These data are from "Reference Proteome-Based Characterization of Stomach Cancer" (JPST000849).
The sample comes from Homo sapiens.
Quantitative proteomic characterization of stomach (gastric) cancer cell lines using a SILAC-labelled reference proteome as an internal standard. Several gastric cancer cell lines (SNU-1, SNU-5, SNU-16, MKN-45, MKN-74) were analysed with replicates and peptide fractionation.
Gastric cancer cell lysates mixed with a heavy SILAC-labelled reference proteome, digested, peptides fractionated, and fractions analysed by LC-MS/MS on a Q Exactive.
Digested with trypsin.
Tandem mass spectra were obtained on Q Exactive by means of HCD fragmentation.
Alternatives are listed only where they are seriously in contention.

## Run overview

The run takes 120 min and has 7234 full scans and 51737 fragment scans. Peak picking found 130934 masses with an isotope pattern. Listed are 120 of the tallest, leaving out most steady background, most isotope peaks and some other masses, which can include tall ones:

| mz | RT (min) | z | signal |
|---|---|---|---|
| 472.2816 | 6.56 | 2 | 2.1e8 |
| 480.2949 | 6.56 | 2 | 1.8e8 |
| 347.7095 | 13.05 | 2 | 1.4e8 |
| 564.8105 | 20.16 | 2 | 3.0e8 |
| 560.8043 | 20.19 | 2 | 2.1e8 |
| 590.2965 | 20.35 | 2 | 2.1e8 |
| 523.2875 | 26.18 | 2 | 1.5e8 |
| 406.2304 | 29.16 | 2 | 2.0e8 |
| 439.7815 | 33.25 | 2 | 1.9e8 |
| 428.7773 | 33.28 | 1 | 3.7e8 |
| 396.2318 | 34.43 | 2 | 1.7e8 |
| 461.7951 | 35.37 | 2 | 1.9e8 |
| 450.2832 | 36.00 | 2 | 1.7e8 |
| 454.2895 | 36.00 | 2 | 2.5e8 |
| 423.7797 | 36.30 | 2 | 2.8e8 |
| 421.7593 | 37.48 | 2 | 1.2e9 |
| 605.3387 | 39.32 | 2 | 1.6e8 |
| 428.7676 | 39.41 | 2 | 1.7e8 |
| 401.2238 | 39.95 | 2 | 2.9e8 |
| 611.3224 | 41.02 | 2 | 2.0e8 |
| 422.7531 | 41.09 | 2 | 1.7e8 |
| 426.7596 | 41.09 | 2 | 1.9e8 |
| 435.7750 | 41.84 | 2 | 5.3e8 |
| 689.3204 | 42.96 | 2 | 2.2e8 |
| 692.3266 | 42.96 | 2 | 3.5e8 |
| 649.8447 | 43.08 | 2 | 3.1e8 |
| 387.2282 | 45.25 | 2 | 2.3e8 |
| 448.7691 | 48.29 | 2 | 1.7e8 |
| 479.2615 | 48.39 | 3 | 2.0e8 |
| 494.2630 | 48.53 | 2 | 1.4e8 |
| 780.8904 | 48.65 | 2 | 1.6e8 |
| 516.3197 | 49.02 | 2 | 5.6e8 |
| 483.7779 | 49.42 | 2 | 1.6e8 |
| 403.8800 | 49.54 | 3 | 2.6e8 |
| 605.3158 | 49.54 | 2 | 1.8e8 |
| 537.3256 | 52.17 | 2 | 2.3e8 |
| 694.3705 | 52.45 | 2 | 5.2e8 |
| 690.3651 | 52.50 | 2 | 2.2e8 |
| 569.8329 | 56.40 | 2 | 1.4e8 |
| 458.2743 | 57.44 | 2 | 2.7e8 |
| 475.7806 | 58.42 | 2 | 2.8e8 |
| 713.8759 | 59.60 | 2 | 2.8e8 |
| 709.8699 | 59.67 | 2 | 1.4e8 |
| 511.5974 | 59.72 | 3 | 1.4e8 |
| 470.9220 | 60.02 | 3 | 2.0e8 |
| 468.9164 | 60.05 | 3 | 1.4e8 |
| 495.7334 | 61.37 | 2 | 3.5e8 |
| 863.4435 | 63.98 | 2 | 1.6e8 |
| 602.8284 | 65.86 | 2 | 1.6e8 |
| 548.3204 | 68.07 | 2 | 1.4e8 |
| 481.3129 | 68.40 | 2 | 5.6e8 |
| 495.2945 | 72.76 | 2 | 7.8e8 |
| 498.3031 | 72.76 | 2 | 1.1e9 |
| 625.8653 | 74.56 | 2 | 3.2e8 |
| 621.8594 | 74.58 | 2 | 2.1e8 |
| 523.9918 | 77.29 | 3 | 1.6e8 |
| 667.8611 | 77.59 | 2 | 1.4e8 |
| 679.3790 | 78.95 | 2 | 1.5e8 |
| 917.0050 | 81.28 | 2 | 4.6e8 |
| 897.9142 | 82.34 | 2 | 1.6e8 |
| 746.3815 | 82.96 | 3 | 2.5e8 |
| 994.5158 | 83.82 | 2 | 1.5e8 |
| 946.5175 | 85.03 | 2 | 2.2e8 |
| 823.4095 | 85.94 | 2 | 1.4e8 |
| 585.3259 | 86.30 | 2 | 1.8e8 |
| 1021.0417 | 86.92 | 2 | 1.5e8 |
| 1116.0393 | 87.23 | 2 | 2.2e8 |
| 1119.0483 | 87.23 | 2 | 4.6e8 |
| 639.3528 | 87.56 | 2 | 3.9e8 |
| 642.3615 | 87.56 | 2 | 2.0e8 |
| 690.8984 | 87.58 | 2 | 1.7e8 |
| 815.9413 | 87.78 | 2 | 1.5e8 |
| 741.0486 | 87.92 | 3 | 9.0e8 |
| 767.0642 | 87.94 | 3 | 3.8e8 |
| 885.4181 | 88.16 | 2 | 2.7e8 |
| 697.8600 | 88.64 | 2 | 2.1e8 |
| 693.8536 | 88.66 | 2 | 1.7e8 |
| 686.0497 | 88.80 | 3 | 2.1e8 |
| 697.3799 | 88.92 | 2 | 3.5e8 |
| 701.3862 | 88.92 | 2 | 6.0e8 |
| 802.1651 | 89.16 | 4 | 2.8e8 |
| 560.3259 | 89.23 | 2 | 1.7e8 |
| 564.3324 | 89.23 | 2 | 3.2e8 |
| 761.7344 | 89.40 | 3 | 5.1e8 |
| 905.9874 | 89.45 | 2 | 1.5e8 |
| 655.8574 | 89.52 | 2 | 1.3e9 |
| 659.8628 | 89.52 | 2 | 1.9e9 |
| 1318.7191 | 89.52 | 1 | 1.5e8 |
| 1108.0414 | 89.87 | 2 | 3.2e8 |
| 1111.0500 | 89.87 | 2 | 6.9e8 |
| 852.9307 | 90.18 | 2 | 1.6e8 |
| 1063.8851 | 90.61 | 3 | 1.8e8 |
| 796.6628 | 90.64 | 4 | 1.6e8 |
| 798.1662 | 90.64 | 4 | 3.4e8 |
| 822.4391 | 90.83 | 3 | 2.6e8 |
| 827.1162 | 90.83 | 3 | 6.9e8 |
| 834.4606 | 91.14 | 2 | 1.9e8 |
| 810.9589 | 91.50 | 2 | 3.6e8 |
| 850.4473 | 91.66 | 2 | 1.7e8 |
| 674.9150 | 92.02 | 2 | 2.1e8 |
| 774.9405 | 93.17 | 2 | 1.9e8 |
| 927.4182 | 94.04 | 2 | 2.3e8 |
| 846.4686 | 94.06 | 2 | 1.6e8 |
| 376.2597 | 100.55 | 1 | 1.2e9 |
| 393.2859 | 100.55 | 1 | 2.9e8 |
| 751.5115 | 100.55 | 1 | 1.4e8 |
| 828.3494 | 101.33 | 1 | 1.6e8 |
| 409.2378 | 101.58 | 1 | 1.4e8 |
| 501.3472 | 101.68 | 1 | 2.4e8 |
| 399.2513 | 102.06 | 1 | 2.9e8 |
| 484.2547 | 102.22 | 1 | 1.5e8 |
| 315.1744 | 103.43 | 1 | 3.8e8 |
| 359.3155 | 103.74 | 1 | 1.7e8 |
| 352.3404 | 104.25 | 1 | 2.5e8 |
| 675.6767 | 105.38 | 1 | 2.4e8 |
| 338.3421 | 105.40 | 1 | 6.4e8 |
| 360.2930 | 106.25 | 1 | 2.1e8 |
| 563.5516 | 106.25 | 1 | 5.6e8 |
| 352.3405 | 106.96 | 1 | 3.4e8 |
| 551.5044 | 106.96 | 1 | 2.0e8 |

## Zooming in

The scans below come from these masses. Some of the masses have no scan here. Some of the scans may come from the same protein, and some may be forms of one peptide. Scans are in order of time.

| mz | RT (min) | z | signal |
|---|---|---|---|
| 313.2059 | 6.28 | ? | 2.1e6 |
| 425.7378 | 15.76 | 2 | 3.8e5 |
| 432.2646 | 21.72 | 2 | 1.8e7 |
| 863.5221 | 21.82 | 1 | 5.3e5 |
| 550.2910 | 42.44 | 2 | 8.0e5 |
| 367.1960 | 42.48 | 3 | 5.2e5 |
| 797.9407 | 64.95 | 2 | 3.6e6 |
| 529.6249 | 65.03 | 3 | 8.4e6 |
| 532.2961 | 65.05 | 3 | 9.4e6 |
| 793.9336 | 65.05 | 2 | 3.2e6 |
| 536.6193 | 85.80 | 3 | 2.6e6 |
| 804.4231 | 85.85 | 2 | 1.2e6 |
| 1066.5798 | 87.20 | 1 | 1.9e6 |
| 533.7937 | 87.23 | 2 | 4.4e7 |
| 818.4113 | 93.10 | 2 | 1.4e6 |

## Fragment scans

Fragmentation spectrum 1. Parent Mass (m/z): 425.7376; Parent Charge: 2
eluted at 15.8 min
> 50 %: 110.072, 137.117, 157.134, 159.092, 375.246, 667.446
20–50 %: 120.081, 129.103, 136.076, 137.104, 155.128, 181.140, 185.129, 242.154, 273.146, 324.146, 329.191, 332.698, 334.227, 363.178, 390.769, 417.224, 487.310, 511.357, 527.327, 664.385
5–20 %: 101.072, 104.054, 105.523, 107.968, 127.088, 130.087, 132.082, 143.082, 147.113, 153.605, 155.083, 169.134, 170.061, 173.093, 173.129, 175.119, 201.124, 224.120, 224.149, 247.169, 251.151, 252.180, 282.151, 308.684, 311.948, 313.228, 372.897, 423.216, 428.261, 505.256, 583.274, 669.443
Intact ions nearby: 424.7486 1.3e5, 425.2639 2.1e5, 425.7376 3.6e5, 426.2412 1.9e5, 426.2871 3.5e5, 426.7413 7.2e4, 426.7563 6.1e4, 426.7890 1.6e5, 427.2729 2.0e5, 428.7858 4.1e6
Fragment matches: 155.128 = y1 +K[+8.0142] | 329.191 = y3 +SS | 428.261 = y4 +V | 527.327 = y5 +V | 664.385 = y6 +H | 332.698 = y6²⁺ | 324.146 = b2 +WH | 423.216 = b3 +V | 137.117 = y1-H2O | 224.149 = y2-H2O | 417.224 = parent-NH3²⁺ | 110.072 = immonium H | 159.092 = immonium W
Sequence: WHVVSSK[+8.0142] [almost certain]

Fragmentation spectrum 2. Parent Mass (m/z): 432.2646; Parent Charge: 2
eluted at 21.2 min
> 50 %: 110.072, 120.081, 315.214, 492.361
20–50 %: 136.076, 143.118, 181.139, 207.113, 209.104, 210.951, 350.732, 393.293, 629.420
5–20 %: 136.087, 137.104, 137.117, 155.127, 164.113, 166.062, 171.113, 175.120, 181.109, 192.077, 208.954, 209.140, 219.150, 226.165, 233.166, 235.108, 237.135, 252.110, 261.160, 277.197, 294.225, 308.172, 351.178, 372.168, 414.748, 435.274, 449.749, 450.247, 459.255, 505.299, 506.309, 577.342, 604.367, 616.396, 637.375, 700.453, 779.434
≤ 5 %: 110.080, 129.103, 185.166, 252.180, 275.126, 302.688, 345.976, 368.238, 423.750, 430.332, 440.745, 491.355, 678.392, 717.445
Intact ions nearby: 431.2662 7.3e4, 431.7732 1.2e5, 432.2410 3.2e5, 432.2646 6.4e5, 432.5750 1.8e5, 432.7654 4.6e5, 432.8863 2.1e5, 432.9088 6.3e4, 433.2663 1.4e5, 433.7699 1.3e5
Fragment matches: 181.139 = y1 +R[+6.0201] | 294.225 = y2 +L | 393.293 = y3 +V | 492.361 = y4 +V | 629.420 = y5 +H | 315.214 = y5²⁺ | 700.453 = y6 +A | 350.732 = y6²⁺ | 235.108 = b2 +YA | 372.168 = b3 +H | 164.113 = y1-NH3 | 277.197 = y2-NH3 | 207.113 = a2 | 423.750 = parent-NH3²⁺ | 181.109 = int. AH-CO | 209.104 = int. AH | 209.140 = int. HV-CO | 237.135 = int. HV | 308.172 = int. AHV | 110.072 = immonium H | 136.076 = immonium Y
Sequence: YAHVVLR[+6.0201] [almost certain]

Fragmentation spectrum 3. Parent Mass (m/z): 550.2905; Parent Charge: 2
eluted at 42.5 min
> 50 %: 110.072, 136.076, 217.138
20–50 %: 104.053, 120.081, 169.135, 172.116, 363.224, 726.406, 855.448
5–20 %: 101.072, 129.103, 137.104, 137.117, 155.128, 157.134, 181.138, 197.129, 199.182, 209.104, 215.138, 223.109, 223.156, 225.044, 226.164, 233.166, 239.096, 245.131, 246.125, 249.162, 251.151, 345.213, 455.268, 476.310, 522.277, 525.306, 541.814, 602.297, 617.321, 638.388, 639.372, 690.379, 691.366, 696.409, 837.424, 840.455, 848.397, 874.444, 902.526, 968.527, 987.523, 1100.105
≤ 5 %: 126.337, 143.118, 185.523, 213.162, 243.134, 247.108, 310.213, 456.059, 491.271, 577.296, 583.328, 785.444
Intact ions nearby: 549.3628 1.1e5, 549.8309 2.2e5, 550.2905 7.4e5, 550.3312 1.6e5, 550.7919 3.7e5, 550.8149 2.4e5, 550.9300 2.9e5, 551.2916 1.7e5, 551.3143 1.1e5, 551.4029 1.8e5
Fragment matches: 155.128 = y1 +K[+8.0142] | 226.164 = y2 +A | 363.224 = y3 +H | 476.310 = y4 +L | 639.372 = y5 +Y | 726.406 = y6 +S | 855.448 = y7 +E | 968.527 = y8 +L | 245.131 = b2 +ML | 137.117 = y1-H2O | 345.213 = y3-H2O | 837.424 = y7-H2O | 217.138 = a2 | 209.104 = int. HA | 215.138 = int. LE-CO | 223.156 = int. LH-CO | 243.134 = int. LE | 251.151 = int. LH | 104.053 = immonium M | 110.072 = immonium H | 136.076 = immonium Y
Sequence: MLESYLHAK[+8.0142] [almost certain]

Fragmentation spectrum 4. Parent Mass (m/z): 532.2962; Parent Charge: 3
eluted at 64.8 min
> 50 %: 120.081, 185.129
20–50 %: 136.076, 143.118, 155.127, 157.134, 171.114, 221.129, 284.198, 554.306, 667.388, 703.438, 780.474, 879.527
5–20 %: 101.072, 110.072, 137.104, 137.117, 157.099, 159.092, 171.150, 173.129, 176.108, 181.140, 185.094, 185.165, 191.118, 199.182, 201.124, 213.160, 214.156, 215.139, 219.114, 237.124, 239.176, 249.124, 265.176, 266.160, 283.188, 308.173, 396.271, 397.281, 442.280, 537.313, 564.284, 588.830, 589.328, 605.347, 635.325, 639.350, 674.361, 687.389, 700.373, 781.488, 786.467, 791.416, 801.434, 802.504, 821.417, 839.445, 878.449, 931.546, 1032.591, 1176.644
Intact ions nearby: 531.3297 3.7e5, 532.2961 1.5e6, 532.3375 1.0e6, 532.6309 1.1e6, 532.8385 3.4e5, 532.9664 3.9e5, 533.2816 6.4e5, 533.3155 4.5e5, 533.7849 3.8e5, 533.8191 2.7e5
Fragment matches: 155.127 = y1 +K[+8.0142] | 283.188 = y2 +Q | 396.271 = y3 +I | 703.438 = y6 +GHL | 802.504 = y7 +V | 931.546 = y8 +E | 1032.591 = y9 +T | 1176.644 = y11 +GS | 588.830 = y11²⁺ | 639.350 = y12²⁺ +T | 171.114 = b2 +VA | 137.117 = y1-H2O | 265.176 = y2-H2O | 266.160 = y2-NH3 | 143.118 = a2 | 308.173 = int. GHL | 101.072 = immonium Q | 110.072 = immonium H | 120.081 = immonium F | 589.328 = y11²⁺ iso1
Sequence: VAFTGSTEVGHLIQK[+8.0142] [almost certain]

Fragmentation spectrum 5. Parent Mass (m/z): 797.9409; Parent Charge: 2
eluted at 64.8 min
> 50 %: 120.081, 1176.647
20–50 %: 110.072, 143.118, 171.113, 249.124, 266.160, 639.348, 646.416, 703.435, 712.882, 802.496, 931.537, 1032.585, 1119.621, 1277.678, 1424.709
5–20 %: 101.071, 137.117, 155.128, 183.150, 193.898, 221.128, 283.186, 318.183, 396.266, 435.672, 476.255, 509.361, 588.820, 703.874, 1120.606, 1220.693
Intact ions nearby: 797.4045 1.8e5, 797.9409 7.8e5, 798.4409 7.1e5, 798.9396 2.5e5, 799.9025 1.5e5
Same neutral mass as scan 4, in a different charge state and at about the same time. Recurring here: that scan's y3, y6, y7, y8, y9, y11, y11²⁺ and y12²⁺.
Fragment matches: 155.128 = y1 +K[+8.0142] | 283.186 = y2 +Q | 396.266 = y3 +I | 509.361 = y4 +L | 646.416 = y5 +H | 703.435 = y6 +G | 802.496 = y7 +V | 931.537 = y8 +E | 1032.585 = y9 +T | 1119.621 = y10 +S | 1176.647 = y11 +G | 588.820 = y11²⁺ | 1277.678 = y12 +T | 639.348 = y12²⁺ | 712.882 = y13²⁺ +F | 171.113 = b2 +VA | 318.183 = b3 +F | 476.255 = b5 +TG | 137.117 = y1-H2O | 266.160 = y2-NH3 | 703.874 = y13-H2O²⁺ | 143.118 = a2 | 221.128 = int. FT-CO | 249.124 = int. FT | 101.071 = immonium Q | 110.072 = immonium H | 120.081 = immonium F
Sequence: VAFTGSTEVGHLIQK[+8.0142] [almost certain]

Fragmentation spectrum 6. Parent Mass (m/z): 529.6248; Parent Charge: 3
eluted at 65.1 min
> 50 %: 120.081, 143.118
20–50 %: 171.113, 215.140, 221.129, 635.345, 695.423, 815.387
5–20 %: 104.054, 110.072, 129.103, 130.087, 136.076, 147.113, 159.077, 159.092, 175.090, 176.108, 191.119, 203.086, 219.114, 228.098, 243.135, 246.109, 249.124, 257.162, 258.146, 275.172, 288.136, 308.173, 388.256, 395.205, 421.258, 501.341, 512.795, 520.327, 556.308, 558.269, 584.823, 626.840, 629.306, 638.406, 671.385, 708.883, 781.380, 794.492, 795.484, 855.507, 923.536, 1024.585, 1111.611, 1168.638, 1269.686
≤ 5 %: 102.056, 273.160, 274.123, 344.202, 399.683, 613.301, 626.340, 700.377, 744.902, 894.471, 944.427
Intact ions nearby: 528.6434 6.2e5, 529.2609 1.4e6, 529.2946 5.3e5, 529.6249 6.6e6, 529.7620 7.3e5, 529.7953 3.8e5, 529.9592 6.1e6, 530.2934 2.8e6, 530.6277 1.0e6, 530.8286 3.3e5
Against scan 4, this peptide measures about 8.01 Da lighter. Recurring here: scan 4's b2. Moved by the same mass: that scan's y1 to 147.113, y2 to 275.172, y3 to 388.256, y6 to 695.423, y7 to 794.492.
Fragment matches: 147.113 = y1 +K | 275.172 = y2 +Q | 388.256 = y3 +I | 501.341 = y4 +L | 638.406 = y5 +H | 695.423 = y6 +G | 794.492 = y7 +V | 923.536 = y8 +E | 1024.585 = y9 +T | 512.795 = y9²⁺ | 1111.611 = y10 +S | 556.308 = y10²⁺ | 1168.638 = y11 +G | 584.823 = y11²⁺ | 1269.686 = y12 +T | 635.345 = y12²⁺ | 708.883 = y13²⁺ +F | 171.113 = b2 +VA | 129.103 = y1-H2O | 130.087 = y1-NH3 | 257.162 = y2-H2O | 258.146 = y2-NH3 | 626.340 = y12-H2O²⁺ | 143.118 = a2 | 159.077 = int. TG | 191.119 = int. AF-CO | 219.114 = int. AF | 221.129 = int. FT-CO | 228.098 = int. TGS-H2O | 246.109 = int. TGS | 249.124 = int. FT | 308.173 = int. GHL | 421.258 = int. GHLI | 102.056 = immonium E | 110.072 = immonium H | 120.081 = immonium F | 626.840 = y12-H2O²⁺ iso1
Sequence: VAFTGSTEVGHLIQK [almost certain]

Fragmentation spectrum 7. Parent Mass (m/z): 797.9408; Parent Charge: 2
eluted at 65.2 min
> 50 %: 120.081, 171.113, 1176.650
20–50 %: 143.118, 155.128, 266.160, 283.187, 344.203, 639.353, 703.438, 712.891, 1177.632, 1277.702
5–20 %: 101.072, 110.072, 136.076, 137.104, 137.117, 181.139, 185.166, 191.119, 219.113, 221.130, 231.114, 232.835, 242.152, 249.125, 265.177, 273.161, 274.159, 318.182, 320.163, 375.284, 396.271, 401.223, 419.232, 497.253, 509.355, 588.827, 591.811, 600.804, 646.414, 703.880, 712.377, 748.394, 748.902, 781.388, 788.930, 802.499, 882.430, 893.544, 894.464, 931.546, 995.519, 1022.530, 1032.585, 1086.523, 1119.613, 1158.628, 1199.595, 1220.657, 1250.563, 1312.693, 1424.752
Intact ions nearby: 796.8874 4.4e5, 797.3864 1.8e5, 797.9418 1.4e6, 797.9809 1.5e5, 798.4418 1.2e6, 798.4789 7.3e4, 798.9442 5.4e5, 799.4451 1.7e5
The same precursor as scan 5 and at about the same time. Shared peaks include that scan's y8, y9, y10, y11, y11²⁺, y12, y12²⁺ and y13²⁺.
Fragment matches: 155.128 = y1 +K[+8.0142] | 283.187 = y2 +Q | 396.271 = y3 +I | 509.355 = y4 +L | 646.414 = y5 +H | 703.438 = y6 +G | 802.499 = y7 +V | 931.546 = y8 +E | 1032.585 = y9 +T | 1119.613 = y10 +S | 1176.650 = y11 +G | 588.827 = y11²⁺ | 1277.702 = y12 +T | 639.353 = y12²⁺ | 1424.752 = y13 +F | 712.891 = y13²⁺ | 748.394 = y14²⁺ +A | 171.113 = b2 +VA | 318.182 = b3 +F | 419.232 = b4 +T | 1086.523 = b11 | 1199.595 = b12 +L | 1312.693 = b13 +I | 137.117 = y1-H2O | 265.177 = y2-H2O | 266.160 = y2-NH3 | 1158.628 = y11-H2O | 703.880 = y13-H2O²⁺ | 401.223 = b4-H2O | 712.377 = b14-NH3²⁺ | 143.118 = a2 | 788.930 = parent-H2O²⁺ | 191.119 = int. AF-CO | 219.113 = int. AF | 221.130 = int. FT-CO | 231.114 = int. FT-H2O | 242.152 = int. IQ | 249.125 = int. FT | 320.163 = int. AFT | 101.072 = immonium Q | 110.072 = immonium H | 120.081 = immonium F | 748.902 = y14²⁺ iso1
Sequence: VAFTGSTEVGHLIQK[+8.0142] [almost certain]

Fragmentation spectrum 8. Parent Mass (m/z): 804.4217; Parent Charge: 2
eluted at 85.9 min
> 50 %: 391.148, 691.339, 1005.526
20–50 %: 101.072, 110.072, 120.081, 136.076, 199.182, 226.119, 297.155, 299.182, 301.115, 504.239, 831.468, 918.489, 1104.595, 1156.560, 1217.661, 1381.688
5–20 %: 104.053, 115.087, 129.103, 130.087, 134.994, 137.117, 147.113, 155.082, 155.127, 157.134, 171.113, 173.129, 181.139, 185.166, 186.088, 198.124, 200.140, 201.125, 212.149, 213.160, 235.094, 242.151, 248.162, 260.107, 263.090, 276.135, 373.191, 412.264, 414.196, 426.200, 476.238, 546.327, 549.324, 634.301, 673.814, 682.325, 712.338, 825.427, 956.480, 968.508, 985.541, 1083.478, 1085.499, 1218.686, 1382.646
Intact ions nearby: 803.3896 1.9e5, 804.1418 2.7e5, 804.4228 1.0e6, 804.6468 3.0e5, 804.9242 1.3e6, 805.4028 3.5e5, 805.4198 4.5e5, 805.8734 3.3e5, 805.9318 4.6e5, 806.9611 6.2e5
Fragment matches: 155.127 = y1 +K[+8.0142] | 212.149 = y2 +G | 299.182 = y3 +S | 412.264 = y4 +L | 549.324 = y5 +H | 825.427 = y7 +FE | 956.480 = y8 +M | 1156.560 = y10 +AE | 1381.688 = y12 +PQ | 691.339 = y12²⁺ | 137.117 = y1-H2O | 634.301 = y11-NH3²⁺ | 682.325 = y12-H2O²⁺ | 199.182 = a2 | 297.155 = int. PQA | 426.200 = int. PQAE | 101.072 = immonium Q | 104.053 = immonium M | 110.072 = immonium H | 120.081 = immonium F
Sequence: LLPQAEMFEHLSGK[+8.0142] [almost certain]

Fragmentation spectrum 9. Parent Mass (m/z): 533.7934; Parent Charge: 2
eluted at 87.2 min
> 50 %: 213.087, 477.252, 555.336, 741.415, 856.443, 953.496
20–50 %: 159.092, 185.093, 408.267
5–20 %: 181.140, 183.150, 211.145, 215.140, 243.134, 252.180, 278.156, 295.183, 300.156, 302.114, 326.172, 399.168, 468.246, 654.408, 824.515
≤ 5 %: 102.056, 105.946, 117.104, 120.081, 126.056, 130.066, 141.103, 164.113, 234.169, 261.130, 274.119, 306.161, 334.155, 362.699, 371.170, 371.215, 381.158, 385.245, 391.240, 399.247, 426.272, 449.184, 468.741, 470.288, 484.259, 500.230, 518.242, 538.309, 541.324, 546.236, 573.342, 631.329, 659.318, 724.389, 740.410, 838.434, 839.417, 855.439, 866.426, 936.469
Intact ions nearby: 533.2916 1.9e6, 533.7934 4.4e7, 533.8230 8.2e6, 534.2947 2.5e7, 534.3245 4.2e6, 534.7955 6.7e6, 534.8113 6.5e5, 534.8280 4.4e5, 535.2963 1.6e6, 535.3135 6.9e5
Fragment matches: 181.140 = y1 +R[+6.0201] | 295.183 = y2 +N | 408.267 = y3 +L | 555.336 = y4 +F | 741.415 = y5 +W | 371.215 = y5²⁺ | 856.443 = y6 +D | 953.496 = y7 +P | 477.252 = y7²⁺ | 211.145 = b2 +IP | 326.172 = b3 +D | 659.318 = b5 +WF | 164.113 = y1-NH3 | 278.156 = y2-NH3 | 391.240 = y3-NH3 | 538.309 = y4-NH3 | 724.389 = y5-NH3 | 362.699 = y5-NH3²⁺ | 838.434 = y6-H2O | 839.417 = y6-NH3 | 936.469 = y7-NH3 | 468.246 = y7-H2O²⁺ | 468.741 = y7-NH3²⁺ | 183.150 = a2 | 631.329 = a5 | 185.093 = int. PD-CO | 213.087 = int. PD | 274.119 = int. DW-CO | 302.114 = int. DW | 306.161 = int. WF-CO | 334.155 = int. WF | 399.168 = int. PDW | 449.184 = int. DWF | 546.236 = int. PDWF | 120.081 = immonium F | 159.092 = immonium W
Sequence: IPDWFLNR[+6.0201] [almost certain]

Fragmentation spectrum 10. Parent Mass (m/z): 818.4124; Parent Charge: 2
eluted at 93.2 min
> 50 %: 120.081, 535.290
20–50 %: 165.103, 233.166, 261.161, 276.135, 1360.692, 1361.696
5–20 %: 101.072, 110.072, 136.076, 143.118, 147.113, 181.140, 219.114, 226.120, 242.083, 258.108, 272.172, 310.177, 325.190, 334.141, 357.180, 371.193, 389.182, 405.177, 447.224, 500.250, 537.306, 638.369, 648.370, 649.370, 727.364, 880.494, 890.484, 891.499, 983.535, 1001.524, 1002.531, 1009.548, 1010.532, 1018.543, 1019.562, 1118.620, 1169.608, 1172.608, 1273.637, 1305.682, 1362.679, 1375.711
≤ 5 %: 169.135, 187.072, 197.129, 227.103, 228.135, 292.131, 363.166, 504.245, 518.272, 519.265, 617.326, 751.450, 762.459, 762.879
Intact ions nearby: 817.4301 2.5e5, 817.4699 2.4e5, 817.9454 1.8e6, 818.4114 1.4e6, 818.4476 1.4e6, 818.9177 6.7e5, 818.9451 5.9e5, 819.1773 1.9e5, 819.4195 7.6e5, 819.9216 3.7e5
Fragment matches: 181.140 = y1 +R[+6.0201] | 638.369 = y5 | 751.450 = y6 +L | 880.494 = y7 +E | 1009.548 = y8 +E | 1172.608 = y9 +Y | 1273.637 = y10 +T | 1360.692 = y11 +S | 276.135 = b2 +FQ | 363.166 = b3 +S | 101.072 = immonium Q | 120.081 = immonium F | 136.076 = immonium Y | 1361.696 = y11 iso1
Sequence: FQSTYEELTGWLR[+6.0201] [almost certain]

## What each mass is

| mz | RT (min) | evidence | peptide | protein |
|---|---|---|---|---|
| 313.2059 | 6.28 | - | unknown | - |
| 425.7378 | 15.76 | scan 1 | WHVVSSK[+8.0142] | MACF1 |
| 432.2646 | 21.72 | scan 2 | YAHVVLR[+6.0201] | RPS18 |
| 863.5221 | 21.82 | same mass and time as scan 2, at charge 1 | YAHVVLR[+6.0201] | RPS18 |
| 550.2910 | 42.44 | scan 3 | MLESYLHAK[+8.0142] | CARM1 |
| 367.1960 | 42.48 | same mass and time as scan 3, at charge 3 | MLESYLHAK[+8.0142] | CARM1 |
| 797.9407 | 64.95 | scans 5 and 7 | VAFTGSTEVGHLIQK[+8.0142] | ALDH1B1 |
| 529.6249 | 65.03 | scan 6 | VAFTGSTEVGHLIQK | ALDH1B1 |
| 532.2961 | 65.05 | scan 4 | VAFTGSTEVGHLIQK[+8.0142] | ALDH1B1 |
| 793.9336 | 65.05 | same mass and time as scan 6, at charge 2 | VAFTGSTEVGHLIQK | ALDH1B1 |
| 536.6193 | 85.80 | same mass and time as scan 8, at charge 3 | LLPQAEMFEHLSGK[+8.0142] | MACF1 |
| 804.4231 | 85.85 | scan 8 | LLPQAEMFEHLSGK[+8.0142] | MACF1 |
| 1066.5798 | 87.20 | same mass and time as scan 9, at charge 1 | IPDWFLNR[+6.0201] | RPS18 |
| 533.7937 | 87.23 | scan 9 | IPDWFLNR[+6.0201] | RPS18 |
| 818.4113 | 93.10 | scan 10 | FQSTYEELTGWLR[+6.0201] | MACF1 |

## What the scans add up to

- Scans 1, 8 and 10: 3 peptides of Microtubule-actin cross-linking factor 1, isoforms 1/2/3/4/5 (MACF1, Q9UPN3). These scans cover residues 4219-4232, 5567-5579 and 6423-6429 of its 7388 residues.
- Scans 2 and 9: 2 peptides of Small ribosomal subunit protein uS13 (RPS18, P62269). These scans cover residues 40-46 and 79-86 of its 152 residues.